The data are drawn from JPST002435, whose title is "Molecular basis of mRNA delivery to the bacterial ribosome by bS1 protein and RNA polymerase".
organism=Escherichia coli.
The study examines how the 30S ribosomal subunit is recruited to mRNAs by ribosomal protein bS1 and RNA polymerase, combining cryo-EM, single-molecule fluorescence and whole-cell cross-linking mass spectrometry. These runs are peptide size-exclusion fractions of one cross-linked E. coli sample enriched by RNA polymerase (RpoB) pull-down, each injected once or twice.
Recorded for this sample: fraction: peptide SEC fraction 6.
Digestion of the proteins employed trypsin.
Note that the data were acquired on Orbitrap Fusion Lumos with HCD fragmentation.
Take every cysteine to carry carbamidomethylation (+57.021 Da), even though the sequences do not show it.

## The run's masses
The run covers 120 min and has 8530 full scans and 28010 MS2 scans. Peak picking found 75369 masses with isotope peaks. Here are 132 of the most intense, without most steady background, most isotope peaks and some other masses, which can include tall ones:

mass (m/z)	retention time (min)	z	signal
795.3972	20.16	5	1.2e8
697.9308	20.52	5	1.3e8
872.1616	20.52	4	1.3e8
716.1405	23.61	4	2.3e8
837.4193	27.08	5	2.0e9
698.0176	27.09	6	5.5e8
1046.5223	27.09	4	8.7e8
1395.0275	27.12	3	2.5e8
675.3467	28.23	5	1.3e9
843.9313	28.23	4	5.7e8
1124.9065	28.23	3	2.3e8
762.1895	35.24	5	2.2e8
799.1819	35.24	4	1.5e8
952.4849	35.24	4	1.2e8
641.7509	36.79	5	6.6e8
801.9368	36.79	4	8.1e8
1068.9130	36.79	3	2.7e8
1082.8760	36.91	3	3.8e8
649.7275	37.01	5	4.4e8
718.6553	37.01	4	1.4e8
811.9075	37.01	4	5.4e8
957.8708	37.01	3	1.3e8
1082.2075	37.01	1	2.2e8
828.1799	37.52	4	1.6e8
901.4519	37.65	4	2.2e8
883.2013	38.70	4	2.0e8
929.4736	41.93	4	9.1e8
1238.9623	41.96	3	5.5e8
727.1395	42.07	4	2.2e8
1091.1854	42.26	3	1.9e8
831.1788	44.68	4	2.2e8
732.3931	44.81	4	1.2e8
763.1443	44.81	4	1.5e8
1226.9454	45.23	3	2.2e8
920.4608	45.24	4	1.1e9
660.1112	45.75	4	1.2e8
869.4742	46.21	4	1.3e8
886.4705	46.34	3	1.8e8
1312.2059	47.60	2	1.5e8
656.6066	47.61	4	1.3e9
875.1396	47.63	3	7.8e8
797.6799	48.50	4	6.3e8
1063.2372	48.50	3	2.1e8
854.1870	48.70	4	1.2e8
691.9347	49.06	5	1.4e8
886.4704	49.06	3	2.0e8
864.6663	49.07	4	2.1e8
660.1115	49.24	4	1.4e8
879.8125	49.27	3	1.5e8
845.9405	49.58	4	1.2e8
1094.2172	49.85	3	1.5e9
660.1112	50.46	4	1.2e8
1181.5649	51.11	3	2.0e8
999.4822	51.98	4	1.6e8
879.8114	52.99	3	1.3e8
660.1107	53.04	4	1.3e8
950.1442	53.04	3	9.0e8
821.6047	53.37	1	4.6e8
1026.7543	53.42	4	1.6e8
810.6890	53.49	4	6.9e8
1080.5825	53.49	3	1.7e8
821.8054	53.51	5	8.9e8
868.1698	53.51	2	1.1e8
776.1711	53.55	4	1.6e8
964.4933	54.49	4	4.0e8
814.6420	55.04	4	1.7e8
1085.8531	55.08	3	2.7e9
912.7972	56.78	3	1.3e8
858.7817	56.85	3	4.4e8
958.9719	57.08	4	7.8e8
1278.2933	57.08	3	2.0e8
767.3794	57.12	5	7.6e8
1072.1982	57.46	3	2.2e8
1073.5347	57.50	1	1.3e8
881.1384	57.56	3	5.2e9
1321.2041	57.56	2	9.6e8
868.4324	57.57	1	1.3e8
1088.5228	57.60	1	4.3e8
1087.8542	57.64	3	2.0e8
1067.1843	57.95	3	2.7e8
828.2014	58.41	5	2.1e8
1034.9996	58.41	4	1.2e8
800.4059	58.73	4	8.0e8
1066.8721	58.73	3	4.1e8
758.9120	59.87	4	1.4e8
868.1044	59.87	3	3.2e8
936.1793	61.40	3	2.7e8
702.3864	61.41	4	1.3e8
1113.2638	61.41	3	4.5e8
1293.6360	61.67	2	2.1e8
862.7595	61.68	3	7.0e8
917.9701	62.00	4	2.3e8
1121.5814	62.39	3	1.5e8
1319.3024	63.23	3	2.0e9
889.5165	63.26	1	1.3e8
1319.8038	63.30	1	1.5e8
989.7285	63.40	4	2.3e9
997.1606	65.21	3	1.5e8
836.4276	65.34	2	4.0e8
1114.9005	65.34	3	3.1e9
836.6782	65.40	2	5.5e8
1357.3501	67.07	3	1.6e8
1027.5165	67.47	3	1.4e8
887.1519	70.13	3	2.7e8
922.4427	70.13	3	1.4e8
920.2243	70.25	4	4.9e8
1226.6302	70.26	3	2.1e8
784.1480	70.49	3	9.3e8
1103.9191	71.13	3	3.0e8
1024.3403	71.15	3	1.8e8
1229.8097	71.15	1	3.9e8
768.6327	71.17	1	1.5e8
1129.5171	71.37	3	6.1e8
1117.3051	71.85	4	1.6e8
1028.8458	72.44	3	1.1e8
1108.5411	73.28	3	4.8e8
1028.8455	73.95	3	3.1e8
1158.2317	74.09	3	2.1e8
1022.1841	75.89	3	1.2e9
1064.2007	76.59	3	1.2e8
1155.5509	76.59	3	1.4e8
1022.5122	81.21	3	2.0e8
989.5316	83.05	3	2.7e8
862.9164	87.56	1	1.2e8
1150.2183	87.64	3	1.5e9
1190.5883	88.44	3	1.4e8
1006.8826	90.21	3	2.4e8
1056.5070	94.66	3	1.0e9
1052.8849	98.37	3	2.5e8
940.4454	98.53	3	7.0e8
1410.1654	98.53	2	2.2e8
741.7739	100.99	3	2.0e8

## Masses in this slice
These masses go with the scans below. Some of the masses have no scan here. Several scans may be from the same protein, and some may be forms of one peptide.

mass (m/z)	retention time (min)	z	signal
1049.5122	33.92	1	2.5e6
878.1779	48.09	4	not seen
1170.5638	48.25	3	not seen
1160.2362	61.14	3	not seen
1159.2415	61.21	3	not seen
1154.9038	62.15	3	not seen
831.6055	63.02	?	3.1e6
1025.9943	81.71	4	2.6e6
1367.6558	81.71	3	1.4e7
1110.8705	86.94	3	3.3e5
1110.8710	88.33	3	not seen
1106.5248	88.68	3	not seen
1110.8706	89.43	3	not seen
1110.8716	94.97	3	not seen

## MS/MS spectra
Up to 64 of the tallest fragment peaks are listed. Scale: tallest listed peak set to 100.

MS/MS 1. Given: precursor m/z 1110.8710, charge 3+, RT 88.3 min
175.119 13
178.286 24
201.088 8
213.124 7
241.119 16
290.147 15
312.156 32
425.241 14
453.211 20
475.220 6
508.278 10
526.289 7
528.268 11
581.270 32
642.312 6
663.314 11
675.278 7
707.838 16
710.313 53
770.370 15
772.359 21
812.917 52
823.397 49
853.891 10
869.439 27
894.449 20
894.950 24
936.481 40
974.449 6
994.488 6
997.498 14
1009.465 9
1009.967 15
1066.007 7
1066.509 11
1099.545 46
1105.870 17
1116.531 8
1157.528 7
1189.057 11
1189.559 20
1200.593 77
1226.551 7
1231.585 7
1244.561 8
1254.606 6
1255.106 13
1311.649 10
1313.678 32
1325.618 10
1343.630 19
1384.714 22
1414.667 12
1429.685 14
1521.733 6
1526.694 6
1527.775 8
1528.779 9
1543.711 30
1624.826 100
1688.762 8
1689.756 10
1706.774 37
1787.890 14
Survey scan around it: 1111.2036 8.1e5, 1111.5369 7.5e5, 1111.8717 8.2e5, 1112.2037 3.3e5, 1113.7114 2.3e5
Call: IEDGINQVQCSVAEYPE(+14.02)AITYLLEQYDR, probability 0.90
Ions assigned:
175.119 13 y(1)+
178.286 24 ?
201.088 8 int. AE
213.124 7 int. PE(+14.02)-CO
241.119 16 int. PE(+14.02)
290.147 15 y(2)+
312.156 32 int. PE(+14.02)A
425.241 14 int. PE(+14.02)AI
453.211 20 y(3)+
475.220 6 int. YPE(+14.02)A
508.278 10 ?
526.289 7 int. PE(+14.02)AIT
528.268 11 b(5)+
581.270 32 y(4)+
642.312 6 b(6)+
663.314 11 ?
675.278 7 ?
707.838 16 ?
710.313 53 y(5)+
770.370 15 b(7)+
772.359 21 ?
812.917 52 y(13)++
823.397 49 y(6)+
853.891 10 ?
869.439 27 b(8)+
894.449 20 y(14)++
894.950 24 y(14)++ isotope
936.481 40 y(7)+
974.449 6 ?
994.488 6 y(16)++
997.498 14 b(9)+
1009.465 9 ?
1009.967 15 ?
1066.007 7 ?
1066.509 11 ?
1099.545 46 y(8)+
1105.870 17 ?
1116.531 8 ?
1157.528 7 b(10)+
1189.057 11 ?
1189.559 20 ?
1200.593 77 y(9)+
1226.551 7 b(11)-H2O+
1231.585 7 y(20)++
1244.561 8 b(11)+
1254.606 6 ?
1255.106 13 ?
1311.649 10 ?
1313.678 32 y(10)+
1325.618 10 b(12)-H2O+
1343.630 19 b(12)+
1384.714 22 y(11)+
1414.667 12 b(13)+
1429.685 14 ?
1521.733 6 ?
1526.694 6 b(14)-NH3+
1527.775 8 y(12)+
1528.779 9 y(12)+ isotope
1543.711 30 b(14)+
1624.826 100 y(13)+
1688.762 8 b(15)-H2O+
1689.756 10 b(15)-NH3+
1706.774 37 b(15)+
1787.890 14 y(14)+

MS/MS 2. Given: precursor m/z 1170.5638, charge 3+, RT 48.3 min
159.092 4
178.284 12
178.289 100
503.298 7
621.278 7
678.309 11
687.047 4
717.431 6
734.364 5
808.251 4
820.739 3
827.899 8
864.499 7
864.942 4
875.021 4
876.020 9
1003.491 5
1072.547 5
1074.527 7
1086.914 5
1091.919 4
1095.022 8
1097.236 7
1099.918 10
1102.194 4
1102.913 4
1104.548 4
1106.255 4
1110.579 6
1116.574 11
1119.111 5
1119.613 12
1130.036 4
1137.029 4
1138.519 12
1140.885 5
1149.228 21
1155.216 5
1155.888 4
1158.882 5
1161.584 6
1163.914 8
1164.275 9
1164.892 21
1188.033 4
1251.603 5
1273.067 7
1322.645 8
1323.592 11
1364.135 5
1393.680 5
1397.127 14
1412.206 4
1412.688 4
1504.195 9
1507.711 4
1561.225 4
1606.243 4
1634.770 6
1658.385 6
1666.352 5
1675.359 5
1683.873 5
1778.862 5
Call: KNFITLFTGNETSDTWFNAAIAM(+15.99)NKPW(+31.99)SEK, probability 0.35; alternatively none of these, probability 0.65
Ions assigned:
159.092 4 imm(W)
178.284 12 ?
178.289 100 ?
503.298 7 b(4)+
621.278 7 ?
678.309 11 y(5)+
687.047 4 ?
717.431 6 b(6)+
734.364 5 ?
808.251 4 ?
820.739 3 ?
827.899 8 y(14)++
864.499 7 b(7)+
864.942 4 ?
875.021 4 ?
876.020 9 ?
1003.491 5 y(8)-CH4SO+
1072.547 5 ?
1074.527 7 y(9)-CH4SO+
1086.914 5 ?
1091.919 4 ?
1095.022 8 ?
1097.236 7 ?
1099.918 10 ?
1102.194 4 ?
1102.913 4 ?
1104.548 4 ?
1106.255 4 ?
1110.579 6 ?
1116.574 11 ?
1119.111 5 ?
1119.613 12 ?
1130.036 4 b(20)++
1137.029 4 ?
1138.519 12 y(9)+
1140.885 5 ?
1149.228 21 precursor-CH4SO+++
1155.216 5 ?
1155.888 4 ?
1158.882 5 ?
1161.584 6 ?
1163.914 8 ?
1164.275 9 ?
1164.892 21 precursor-NH3+++
1188.033 4 ?
1251.603 5 y(10)+
1273.067 7 y(22)++
1322.645 8 y(11)+
1323.592 11 y(23)++
1364.135 5 ?
1393.680 5 y(12)+
1397.127 14 y(24)++
1412.206 4 ?
1412.688 4 ?
1504.195 9 y(26)++
1507.711 4 y(13)+
1561.225 4 ?
1606.243 4 ?
1634.770 6 ?
1658.385 6 ?
1666.352 5 ?
1675.359 5 ?
1683.873 5 ?
1778.862 5 ?

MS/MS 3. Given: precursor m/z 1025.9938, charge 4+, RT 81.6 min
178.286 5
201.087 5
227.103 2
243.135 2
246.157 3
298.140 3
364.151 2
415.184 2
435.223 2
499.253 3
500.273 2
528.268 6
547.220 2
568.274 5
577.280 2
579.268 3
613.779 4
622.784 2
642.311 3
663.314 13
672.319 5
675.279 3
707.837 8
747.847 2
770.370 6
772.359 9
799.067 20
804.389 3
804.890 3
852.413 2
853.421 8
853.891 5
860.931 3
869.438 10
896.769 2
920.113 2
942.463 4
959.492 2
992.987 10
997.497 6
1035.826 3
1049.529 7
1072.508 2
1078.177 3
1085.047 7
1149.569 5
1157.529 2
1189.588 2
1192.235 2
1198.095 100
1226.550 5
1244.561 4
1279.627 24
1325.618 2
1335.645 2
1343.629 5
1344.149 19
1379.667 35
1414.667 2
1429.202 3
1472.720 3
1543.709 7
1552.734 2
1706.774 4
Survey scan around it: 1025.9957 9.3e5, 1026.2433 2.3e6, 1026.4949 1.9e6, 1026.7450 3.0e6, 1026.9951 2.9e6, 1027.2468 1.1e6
Relative to scan 1, the neutral mass is about 770.35 Da heavier. Recurring here: scan 1's b(8)+, b(9)+, b(10)+, b(11)+, b(12)+, b(13)+, b(14)+ and b(15)+. Shifted by that mass, divided by the ion's charge: scan 1's y(13)++ to 1198.095 (y(20)++ here), y(14)++ to 1279.627 (y(21)++ here), y(16)++ to 1379.667 (y(23)++ here).
Call: IEDGINQVQCSVAEYPEAITYLLEQYDRVEAEEAR, probability 0.99
Ions assigned:
178.286 5 ?
201.087 5 int. AE
227.103 2 int. PE
243.135 2 b(2)+
246.157 3 y(2)+
298.140 3 int. PEA
364.151 2 int. AEY
415.184 2 b(4)+
435.223 2 ?
499.253 3 ?
500.273 2 a(5)+
528.268 6 b(5)+
547.220 2 ?
568.274 5 ?
577.280 2 ?
579.268 3 ?
613.779 4 ?
622.784 2 ?
642.311 3 b(6)+
663.314 13 ?
672.319 5 ?
675.279 3 ?
707.837 8 ?
747.847 2 y(12)++
770.370 6 b(7)+
772.359 9 ?
799.067 20 y(20)+++
804.389 3 y(13)++
804.890 3 y(13)++ isotope
852.413 2 b(8)-NH3+
853.421 8 y(21)+++
853.891 5 ?
860.931 3 y(14)++
869.438 10 b(8)+
896.769 2 ?
920.113 2 y(23)+++
942.463 4 y(15)++
959.492 2 y(8)+
992.987 10 y(16)++
997.497 6 b(9)+
1035.826 3 ?
1049.529 7 y(17)++
1072.508 2 ?
1078.177 3 y(27)+++
1085.047 7 y(18)++
1149.569 5 y(19)++
1157.529 2 b(10)+
1189.588 2 y(20)-NH3++
1192.235 2 ?
1198.095 100 y(20)++
1226.550 5 b(11)-H2O+
1244.561 4 b(11)+
1279.627 24 y(21)++
1325.618 2 b(12)-H2O+
1335.645 2 y(22)-NH3++
1343.629 5 b(12)+
1344.149 19 y(22)++
1379.667 35 y(23)++
1414.667 2 b(13)+
1429.202 3 y(24)++
1472.720 3 y(25)++
1543.709 7 b(14)+
1552.734 2 y(26)++
1706.774 4 b(15)+

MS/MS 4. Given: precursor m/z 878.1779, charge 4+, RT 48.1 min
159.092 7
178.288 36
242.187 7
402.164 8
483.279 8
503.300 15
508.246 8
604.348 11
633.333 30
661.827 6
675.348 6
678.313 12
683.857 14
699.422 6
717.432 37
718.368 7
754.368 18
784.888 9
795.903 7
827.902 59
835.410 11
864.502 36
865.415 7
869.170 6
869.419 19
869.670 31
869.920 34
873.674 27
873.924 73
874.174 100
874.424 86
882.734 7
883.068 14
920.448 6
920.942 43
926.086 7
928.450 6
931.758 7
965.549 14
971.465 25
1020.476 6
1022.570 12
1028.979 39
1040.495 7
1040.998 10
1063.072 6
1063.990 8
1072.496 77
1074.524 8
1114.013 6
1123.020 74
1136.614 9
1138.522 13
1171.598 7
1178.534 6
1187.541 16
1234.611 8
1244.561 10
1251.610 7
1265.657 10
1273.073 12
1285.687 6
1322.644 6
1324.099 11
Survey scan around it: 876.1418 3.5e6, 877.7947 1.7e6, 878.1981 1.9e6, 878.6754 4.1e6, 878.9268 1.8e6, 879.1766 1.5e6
Call: KNFITLFTGNETSDTWFNAAIAM(+15.99)NKPW(+31.99)SEK, probability 0.85; alternatively none of these, probability 0.15
Ions assigned:
159.092 7 imm(W)
178.288 36 ?
242.187 7 ?
402.164 8 int. TGNE
483.279 8 b(8)++
503.300 15 b(4)+
508.246 8 ?
604.348 11 b(5)+
633.333 30 b(11)++
661.827 6 y(11)++
675.348 6 b(12)-NH3++
678.313 12 y(5)+
683.857 14 b(12)++
699.422 6 b(6)-H2O+
717.432 37 b(6)+
718.368 7 b(13)-H2O++
754.368 18 y(13)++
784.888 9 b(14)++
795.903 7 y(14)-CH4SO++
827.902 59 y(14)++
835.410 11 b(15)++
864.502 36 b(7)+
865.415 7 ?
869.170 6 ?
869.419 19 ?
869.670 31 ?
869.920 34 ?
873.674 27 precursor-H2O++++
873.924 73 precursor-NH3++++
874.174 100 precursor-NH3++++ isotope
874.424 86 precursor-NH3++++ 2nd isotope
882.734 7 y(23)+++
883.068 14 y(23)+++ isotope
920.448 6 y(7)+
920.942 43 y(15)++
926.086 7 ?
928.450 6 b(16)++
931.758 7 y(24)+++
965.549 14 b(8)+
971.465 25 y(16)++
1020.476 6 ?
1022.570 12 b(9)+
1028.979 39 y(17)++
1040.495 7 y(18)-CH4SO++
1040.998 10 y(18)-CH4SO++ isotope
1063.072 6 ?
1063.990 8 y(18)-NH3++
1072.496 77 y(18)++
1074.524 8 y(9)-CH4SO+
1114.013 6 y(19)-H2O++
1123.020 74 y(19)++
1136.614 9 b(10)+
1138.522 13 y(9)+
1171.598 7 ?
1178.534 6 y(20)-H2O++
1187.541 16 y(20)++
1234.611 8 ?
1244.561 10 y(21)++
1251.610 7 y(10)+
1265.657 10 b(11)+
1273.073 12 y(22)++
1285.687 6 ?
1322.644 6 y(11)+
1324.099 11 ?

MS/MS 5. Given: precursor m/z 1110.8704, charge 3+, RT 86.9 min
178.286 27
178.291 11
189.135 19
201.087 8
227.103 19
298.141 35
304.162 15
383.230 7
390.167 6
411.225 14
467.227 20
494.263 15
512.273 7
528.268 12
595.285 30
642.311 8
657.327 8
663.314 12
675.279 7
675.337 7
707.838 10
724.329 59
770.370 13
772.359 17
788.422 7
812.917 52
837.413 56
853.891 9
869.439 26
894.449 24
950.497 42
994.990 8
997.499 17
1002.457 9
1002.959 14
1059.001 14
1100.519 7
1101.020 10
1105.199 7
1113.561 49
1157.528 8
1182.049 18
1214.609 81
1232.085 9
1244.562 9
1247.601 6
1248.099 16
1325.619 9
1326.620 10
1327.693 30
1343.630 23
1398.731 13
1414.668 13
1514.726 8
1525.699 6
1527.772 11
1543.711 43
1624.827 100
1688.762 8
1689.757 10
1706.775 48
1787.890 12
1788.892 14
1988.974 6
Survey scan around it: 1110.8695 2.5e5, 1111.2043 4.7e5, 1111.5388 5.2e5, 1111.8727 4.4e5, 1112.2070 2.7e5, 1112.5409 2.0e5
Same precursor as scan 1. A modification may sit on another residue here, which would move the fragments between the two sites. Shared peaks include that scan's b(13)+, b(14)+, b(15)+, y(12)+, y(13)+, y(13)++, y(14)+ and y(14)++.
Call: IEDGINQVQCSVAEYPEAITYLLEQYDR(+14.02), probability 0.70; alternatively IEDGINQVQCSVAEYPEAITYLLEQYD(+14.02)R, probability 0.20
The doubt is over which residue is modified.
Ions assigned under the best match:
178.286 27 ?
178.291 11 ?
189.135 19 y(1)+
201.087 8 int. AE
227.103 19 int. PE
298.141 35 int. PEA
304.162 15 y(2)+
383.230 7 ?
390.167 6 int. EYP
411.225 14 int. PEAI
467.227 20 y(3)+
494.263 15 ?
512.273 7 int. PEAIT
528.268 12 b(5)+
595.285 30 y(4)+
642.311 8 b(6)+
657.327 8 ?
663.314 12 ?
675.279 7 ?
675.337 7 int. PEAITY
707.838 10 ?
724.329 59 y(5)+
770.370 13 b(7)+
772.359 17 ?
788.422 7 ?
812.917 52 y(13)++
837.413 56 y(6)+
853.891 9 ?
869.439 26 b(8)+
894.449 24 y(14)++
950.497 42 y(7)+
994.990 8 ?
997.499 17 b(9)+
1002.457 9 ?
1002.959 14 ?
1059.001 14 ?
1100.519 7 ?
1101.020 10 ?
1105.199 7 precursor-NH3+++
1113.561 49 y(8)+
1157.528 8 b(10)+
1182.049 18 ?
1214.609 81 y(9)+
1232.085 9 ?
1244.562 9 b(11)+
1247.601 6 ?
1248.099 16 ?
1325.619 9 b(12)-H2O+
1326.620 10 b(12)-H2O+ isotope
1327.693 30 y(10)+
1343.630 23 b(12)+
1398.731 13 y(11)+
1414.668 13 b(13)+
1514.726 8 ?
1525.699 6 b(14)-H2O+
1527.772 11 y(12)+
1543.711 43 b(14)+
1624.827 100 y(13)+
1688.762 8 b(15)-H2O+
1689.757 10 b(15)-NH3+
1706.775 48 b(15)+
1787.890 12 y(14)+
1788.892 14 y(14)+ isotope
1988.974 6 ?

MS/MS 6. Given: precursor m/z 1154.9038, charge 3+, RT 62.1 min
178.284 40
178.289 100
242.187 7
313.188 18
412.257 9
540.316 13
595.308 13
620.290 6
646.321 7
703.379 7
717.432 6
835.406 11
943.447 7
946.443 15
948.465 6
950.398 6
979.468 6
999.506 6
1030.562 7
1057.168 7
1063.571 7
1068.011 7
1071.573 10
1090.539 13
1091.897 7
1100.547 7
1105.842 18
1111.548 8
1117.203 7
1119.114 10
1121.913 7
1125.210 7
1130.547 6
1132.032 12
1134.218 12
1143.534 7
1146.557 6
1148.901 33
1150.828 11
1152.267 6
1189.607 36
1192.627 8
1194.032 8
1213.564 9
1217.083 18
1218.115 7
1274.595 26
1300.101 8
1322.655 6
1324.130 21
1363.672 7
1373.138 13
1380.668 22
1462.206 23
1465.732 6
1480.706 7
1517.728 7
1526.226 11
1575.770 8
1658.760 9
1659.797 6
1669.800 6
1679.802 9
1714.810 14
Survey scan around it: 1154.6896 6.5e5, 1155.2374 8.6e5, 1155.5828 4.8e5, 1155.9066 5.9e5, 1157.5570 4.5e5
Call: KNFITLFTGNETSDTWFNAAIAMNKPWSEK as its M+1 isotope, probability 0.45; alternatively none of these, probability 0.55
Ions assigned:
178.284 40 ?
178.289 100 ?
242.187 7 ?
313.188 18 ?
412.257 9 ?
540.316 13 ?
595.308 13 ?
620.290 6 ?
646.321 7 y(5)+
703.379 7 ?
717.432 6 b(6)+
835.406 11 b(15)++
943.447 7 ?
946.443 15 ?
948.465 6 ?
950.398 6 ?
979.468 6 ?
999.506 6 ?
1030.562 7 ?
1057.168 7 ?
1063.571 7 ?
1068.011 7 ?
1071.573 10 ?
1090.539 13 y(9)+
1091.897 7 ?
1100.547 7 ?
1105.842 18 ?
1111.548 8 ?
1117.203 7 ?
1119.114 10 ?
1121.913 7 ?
1125.210 7 ?
1130.547 6 ?
1132.032 12 ?
1134.218 12 ?
1143.534 7 ?
1146.557 6 ?
1148.901 33 precursor-NH3+++
1150.828 11 ?
1152.267 6 ?
1189.607 36 ?
1192.627 8 ?
1194.032 8 ?
1213.564 9 ?
1217.083 18 ?
1218.115 7 ?
1274.595 26 ?
1300.101 8 ?
1322.655 6 ?
1324.130 21 ?
1363.672 7 ?
1373.138 13 y(24)++
1380.668 22 ?
1462.206 23 ?
1465.732 6 ?
1480.706 7 ?
1517.728 7 ?
1526.226 11 ?
1575.770 8 ?
1658.760 9 ?
1659.797 6 ?
1669.800 6 b(15)+
1679.802 9 ?
1714.810 14 ?

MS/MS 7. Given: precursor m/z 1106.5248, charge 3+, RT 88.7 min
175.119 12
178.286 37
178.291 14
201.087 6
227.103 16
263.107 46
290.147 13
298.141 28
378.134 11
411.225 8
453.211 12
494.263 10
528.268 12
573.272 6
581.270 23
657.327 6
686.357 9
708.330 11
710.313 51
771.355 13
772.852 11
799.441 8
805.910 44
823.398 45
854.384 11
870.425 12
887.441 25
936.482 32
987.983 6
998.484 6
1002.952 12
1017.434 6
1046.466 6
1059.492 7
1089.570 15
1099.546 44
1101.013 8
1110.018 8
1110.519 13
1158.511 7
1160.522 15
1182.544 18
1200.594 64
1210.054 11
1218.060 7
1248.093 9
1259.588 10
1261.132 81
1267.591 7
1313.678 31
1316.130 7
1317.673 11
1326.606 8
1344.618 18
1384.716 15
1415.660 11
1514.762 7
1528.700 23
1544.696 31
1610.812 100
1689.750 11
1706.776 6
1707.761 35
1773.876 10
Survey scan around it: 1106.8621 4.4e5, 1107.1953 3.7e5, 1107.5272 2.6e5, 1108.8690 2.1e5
Against scan 1, this peptide measures about 13.04 Da lighter. The peaks in common include scan 1's y(4)+, y(5)+, y(6)+, y(7)+, y(8)+, y(9)+, y(10)+ and y(11)+.
Call: IEDGIN(+0.98)QVQCSVAEYPEAITYLLEQYDR, probability 0.65; alternatively IEDGINQ(+0.98)VQCSVAEYPEAITYLLEQYDR, probability 0.30
The doubt is over which residue is modified.
Ions assigned under the best match:
175.119 12 y(1)+
178.286 37 ?
178.291 14 ?
201.087 6 int. AE
227.103 16 int. PE
263.107 46 ?
290.147 13 y(2)+
298.141 28 int. PEA
378.134 11 ?
411.225 8 int. PEAI
453.211 12 y(3)+
494.263 10 ?
528.268 12 b(5)+
573.272 6 ?
581.270 23 y(4)+
657.327 6 ?
686.357 9 ?
708.330 11 ?
710.313 51 y(5)+
771.355 13 b(7)+
772.852 11 ?
799.441 8 ?
805.910 44 y(13)++
823.398 45 y(6)+
854.384 11 ?
870.425 12 b(8)+
887.441 25 y(14)++
936.482 32 y(7)+
987.983 6 ?
998.484 6 b(9)+
1002.952 12 ?
1017.434 6 ?
1046.466 6 ?
1059.492 7 ?
1089.570 15 ?
1099.546 44 y(8)+
1101.013 8 ?
1110.018 8 ?
1110.519 13 ?
1158.511 7 b(10)+
1160.522 15 ?
1182.544 18 ?
1200.594 64 y(9)+
1210.054 11 ?
1218.060 7 ?
1248.093 9 ?
1259.588 10 ?
1261.132 81 ?
1267.591 7 ?
1313.678 31 y(10)+
1316.130 7 ?
1317.673 11 ?
1326.606 8 b(12)-H2O+
1344.618 18 b(12)+
1384.716 15 y(11)+
1415.660 11 b(13)+
1514.762 7 ?
1528.700 23 ?
1544.696 31 b(14)+
1610.812 100 y(13)+
1689.750 11 b(15)-H2O+
1706.776 6 ?
1707.761 35 b(15)+
1773.876 10 y(14)+

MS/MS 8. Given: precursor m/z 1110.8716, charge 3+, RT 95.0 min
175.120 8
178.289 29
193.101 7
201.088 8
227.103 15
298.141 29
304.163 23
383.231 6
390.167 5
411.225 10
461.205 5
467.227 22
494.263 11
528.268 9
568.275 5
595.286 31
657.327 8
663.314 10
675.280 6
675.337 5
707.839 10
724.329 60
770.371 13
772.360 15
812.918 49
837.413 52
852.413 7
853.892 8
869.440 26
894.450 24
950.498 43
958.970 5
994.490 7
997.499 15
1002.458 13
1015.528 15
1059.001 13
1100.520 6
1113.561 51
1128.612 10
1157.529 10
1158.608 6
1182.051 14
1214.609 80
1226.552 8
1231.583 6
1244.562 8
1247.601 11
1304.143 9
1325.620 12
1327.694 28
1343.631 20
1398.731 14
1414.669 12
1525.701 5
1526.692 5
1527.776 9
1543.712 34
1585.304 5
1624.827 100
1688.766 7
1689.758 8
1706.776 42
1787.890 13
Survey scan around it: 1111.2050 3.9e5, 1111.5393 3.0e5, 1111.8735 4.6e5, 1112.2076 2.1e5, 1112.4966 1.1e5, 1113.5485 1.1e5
Call: unassigned

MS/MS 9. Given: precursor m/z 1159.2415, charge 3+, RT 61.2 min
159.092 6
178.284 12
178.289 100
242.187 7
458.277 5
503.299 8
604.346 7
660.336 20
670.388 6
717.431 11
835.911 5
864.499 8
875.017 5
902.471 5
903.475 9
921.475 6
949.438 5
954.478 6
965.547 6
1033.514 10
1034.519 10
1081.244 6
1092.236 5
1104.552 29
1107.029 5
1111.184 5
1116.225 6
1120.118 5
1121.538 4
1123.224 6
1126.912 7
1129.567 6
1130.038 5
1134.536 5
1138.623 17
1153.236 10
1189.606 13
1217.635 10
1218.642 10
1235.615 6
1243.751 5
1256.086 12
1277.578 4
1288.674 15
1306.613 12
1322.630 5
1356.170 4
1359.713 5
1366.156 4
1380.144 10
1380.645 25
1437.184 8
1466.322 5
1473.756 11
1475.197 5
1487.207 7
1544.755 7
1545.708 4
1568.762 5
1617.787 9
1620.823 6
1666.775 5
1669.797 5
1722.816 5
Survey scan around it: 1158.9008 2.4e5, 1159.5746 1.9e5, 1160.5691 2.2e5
Against scan 4, the neutral mass is about 33.98 Da lighter. Recurring here: scan 4's b(4)+, b(5)+, b(6)+, b(7)+ and b(8)+. Moved by the same mass, divided by the ion's charge: that scan's y(9)+ to 1104.552, y(10)+ to 1217.635, y(11)+ to 1288.674, y(16)++ to 954.478, y(22)++ to 1256.086.
Call: KNFITLFTGNETSDTWFNAAIAMNKPWSE(+14.02)K, probability 0.85; alternatively none of these, probability 0.15
Ions assigned:
159.092 6 imm(W)
178.284 12 ?
178.289 100 ?
242.187 7 ?
458.277 5 ?
503.299 8 b(4)+
604.346 7 b(5)+
660.336 20 y(5)+
670.388 6 ?
717.431 11 b(6)+
835.911 5 ?
864.499 8 b(7)+
875.017 5 ?
902.471 5 y(7)+
903.475 9 ?
921.475 6 ?
949.438 5 ?
954.478 6 y(16)++
965.547 6 b(8)+
1033.514 10 y(8)+
1034.519 10 y(8)+ isotope
1081.244 6 ?
1092.236 5 ?
1104.552 29 y(9)+
1107.029 5 ?
1111.184 5 ?
1116.225 6 ?
1120.118 5 ?
1121.538 4 ?
1123.224 6 ?
1126.912 7 ?
1129.567 6 ?
1130.038 5 b(20)++
1134.536 5 ?
1138.623 17 ?
1153.236 10 precursor-H2O+++
1189.606 13 ?
1217.635 10 y(10)+
1218.642 10 y(10)+ isotope
1235.615 6 ?
1243.751 5 ?
1256.086 12 y(22)++
1277.578 4 ?
1288.674 15 y(11)+
1306.613 12 y(23)++
1322.630 5 ?
1356.170 4 ?
1359.713 5 y(12)+
1366.156 4 ?
1380.144 10 y(24)++
1380.645 25 y(24)++ isotope
1437.184 8 ?
1466.322 5 ?
1473.756 11 y(13)+
1475.197 5 ?
1487.207 7 y(26)++
1544.755 7 ?
1545.708 4 ?
1568.762 5 b(14)+
1617.787 9 ?
1620.823 6 y(14)+
1666.775 5 ?
1669.797 5 b(15)+
1722.816 5 ?

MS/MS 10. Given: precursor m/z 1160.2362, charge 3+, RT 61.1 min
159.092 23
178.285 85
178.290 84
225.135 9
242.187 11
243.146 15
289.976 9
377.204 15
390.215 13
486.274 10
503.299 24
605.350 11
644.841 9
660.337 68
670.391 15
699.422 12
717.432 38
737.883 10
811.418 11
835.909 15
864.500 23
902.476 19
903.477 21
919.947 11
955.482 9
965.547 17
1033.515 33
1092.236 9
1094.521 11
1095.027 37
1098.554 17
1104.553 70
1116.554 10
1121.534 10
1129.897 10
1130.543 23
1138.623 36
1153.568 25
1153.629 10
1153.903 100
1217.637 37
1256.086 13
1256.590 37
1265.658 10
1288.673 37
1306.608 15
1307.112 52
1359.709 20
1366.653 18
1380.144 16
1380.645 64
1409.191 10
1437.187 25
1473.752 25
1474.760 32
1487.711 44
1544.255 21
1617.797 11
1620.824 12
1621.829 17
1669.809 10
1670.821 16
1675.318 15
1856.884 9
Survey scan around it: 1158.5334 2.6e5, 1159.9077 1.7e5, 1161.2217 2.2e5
Call: KNFITLFTGNETSDTWFNAAIAM(+15.99)NKPWSEK as its M+1 isotope, probability 0.80; alternatively none of these, probability 0.20
Ions assigned:
159.092 23 imm(W)
178.285 85 ?
178.290 84 ?
225.135 9 b(2)-H2O+
242.187 11 ?
243.146 15 b(2)+
289.976 9 ?
377.204 15 ?
390.215 13 b(3)+
486.274 10 b(4)-NH3+
503.299 24 b(4)+
605.350 11 ?
644.841 9 ?
660.337 68 ?
670.391 15 ?
699.422 12 b(6)-H2O+
717.432 38 b(6)+
737.883 10 ?
811.418 11 ?
835.909 15 ?
864.500 23 b(7)+
902.476 19 ?
903.477 21 ?
919.947 11 ?
955.482 9 ?
965.547 17 b(8)+
1033.515 33 ?
1092.236 9 ?
1094.521 11 b(19)++
1095.027 37 b(19)++ isotope
1098.554 17 ?
1104.553 70 ?
1116.554 10 ?
1121.534 10 b(20)-NH3++
1129.897 10 ?
1130.543 23 ?
1138.623 36 ?
1153.568 25 ?
1153.629 10 ?
1153.903 100 precursor-H2O+++
1217.637 37 ?
1256.086 13 ?
1256.590 37 ?
1265.658 10 b(11)+
1288.673 37 ?
1306.608 15 ?
1307.112 52 ?
1359.709 20 ?
1366.653 18 ?
1380.144 16 ?
1380.645 64 ?
1409.191 10 ?
1437.187 25 ?
1473.752 25 ?
1474.760 32 ?
1487.711 44 ?
1544.255 21 ?
1617.797 11 ?
1620.824 12 ?
1621.829 17 ?
1669.809 10 b(15)+
1670.821 16 b(15)+ isotope
1675.318 15 ?
1856.884 9 ?

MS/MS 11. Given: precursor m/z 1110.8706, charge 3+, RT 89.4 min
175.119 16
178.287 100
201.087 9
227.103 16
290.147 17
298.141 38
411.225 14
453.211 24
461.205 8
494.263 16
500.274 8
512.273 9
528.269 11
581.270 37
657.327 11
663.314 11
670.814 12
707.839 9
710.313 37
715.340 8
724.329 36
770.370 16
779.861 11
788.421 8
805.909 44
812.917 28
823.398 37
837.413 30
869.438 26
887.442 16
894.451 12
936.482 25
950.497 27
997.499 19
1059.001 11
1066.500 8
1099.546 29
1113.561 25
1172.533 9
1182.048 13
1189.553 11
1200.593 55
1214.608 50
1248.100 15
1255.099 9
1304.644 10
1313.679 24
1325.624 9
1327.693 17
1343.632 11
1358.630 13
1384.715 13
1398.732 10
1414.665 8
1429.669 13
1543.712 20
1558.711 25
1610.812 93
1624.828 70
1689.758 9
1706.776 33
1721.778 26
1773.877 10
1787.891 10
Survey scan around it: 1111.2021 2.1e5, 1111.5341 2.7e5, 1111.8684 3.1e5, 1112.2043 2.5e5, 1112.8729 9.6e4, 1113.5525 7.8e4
Same precursor as scan 1. The peaks in common include scan 1's y(8)+, y(9)+, y(10)+, y(11)+, y(13)+, y(13)++, y(14)+ and y(14)++.
Call: IEDGINQVQCSVAEYPE(+14.02)AITYLLEQYDR, probability 0.60; alternatively IEDGINQVQCSVAEYPEAITYLLE(+14.02)QYDR, probability 0.15; alternatively none of these, probability 0.25
The doubt is over which residue is modified.
Ions assigned under the best match:
175.119 16 y(1)+
178.287 100 ?
201.087 9 int. AE
227.103 16 ?
290.147 17 y(2)+
298.141 38 ?
411.225 14 ?
453.211 24 y(3)+
461.205 8 int. AEYP
494.263 16 ?
500.274 8 a(5)+
512.273 9 ?
528.269 11 b(5)+
581.270 37 y(4)+
657.327 11 ?
663.314 11 ?
670.814 12 ?
707.839 9 ?
710.313 37 y(5)+
715.340 8 ?
724.329 36 ?
770.370 16 b(7)+
779.861 11 ?
788.421 8 ?
805.909 44 ?
812.917 28 y(13)++
823.398 37 y(6)+
837.413 30 ?
869.438 26 b(8)+
887.442 16 ?
894.451 12 y(14)++
936.482 25 y(7)+
950.497 27 ?
997.499 19 b(9)+
1059.001 11 ?
1066.500 8 ?
1099.546 29 y(8)+
1113.561 25 ?
1172.533 9 ?
1182.048 13 ?
1189.553 11 ?
1200.593 55 y(9)+
1214.608 50 ?
1248.100 15 ?
1255.099 9 ?
1304.644 10 ?
1313.679 24 y(10)+
1325.624 9 b(12)-H2O+
1327.693 17 ?
1343.632 11 b(12)+
1358.630 13 ?
1384.715 13 y(11)+
1398.732 10 ?
1414.665 8 b(13)+
1429.669 13 ?
1543.712 20 b(14)+
1558.711 25 ?
1610.812 93 ?
1624.828 70 y(13)+
1689.758 9 b(15)-NH3+
1706.776 33 b(15)+
1721.778 26 ?
1773.877 10 ?
1787.891 10 y(14)+

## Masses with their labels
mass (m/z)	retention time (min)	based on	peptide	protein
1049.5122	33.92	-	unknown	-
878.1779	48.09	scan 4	KNFITLFTGNETSDTWFNAAIAM(+15.99)NKPW(+31.99)SEK	rpoD
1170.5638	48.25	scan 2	KNFITLFTGNETSDTWFNAAIAM(+15.99)NKPW(+31.99)SEK (only a guess)	rpoD, if the peptide is right
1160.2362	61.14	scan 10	KNFITLFTGNETSDTWFNAAIAM(+15.99)NKPWSEK as its M+1 isotope (uncertain)	rpoD, if the peptide is right
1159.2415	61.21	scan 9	KNFITLFTGNETSDTWFNAAIAMNKPWSE(+14.02)K	rpoD
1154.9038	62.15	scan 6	KNFITLFTGNETSDTWFNAAIAMNKPWSEK as its M+1 isotope (only a guess)	rpoD, if the peptide is right
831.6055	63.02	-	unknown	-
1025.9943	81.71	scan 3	IEDGINQVQCSVAEYPEAITYLLEQYDRVEAEEAR	rpoD
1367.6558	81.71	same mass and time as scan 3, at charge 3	IEDGINQVQCSVAEYPEAITYLLEQYDRVEAEEAR	rpoD
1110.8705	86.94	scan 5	IEDGINQVQCSVAEYPEAITYLLEQYDR(+14.02) (site uncertain)	rpoD
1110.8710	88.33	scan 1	IEDGINQVQCSVAEYPE(+14.02)AITYLLEQYDR	rpoD
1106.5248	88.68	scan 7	IEDGIN(+0.98)QVQCSVAEYPEAITYLLEQYDR (site uncertain)	rpoD
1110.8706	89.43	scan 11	IEDGINQVQCSVAEYPE(+14.02)AITYLLEQYDR (uncertain)	rpoD, if the peptide is right
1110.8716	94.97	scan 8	unknown	-

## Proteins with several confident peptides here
- Scans 1, 3, 4, 5, 7 and 9: 3 peptides of RNA polymerase sigma factor RpoD (rpoD, P00579). These scans cover residues 123-157 and 300-329 of its 613 residues. Scans 2, 6, 10 and 11 may belong here too.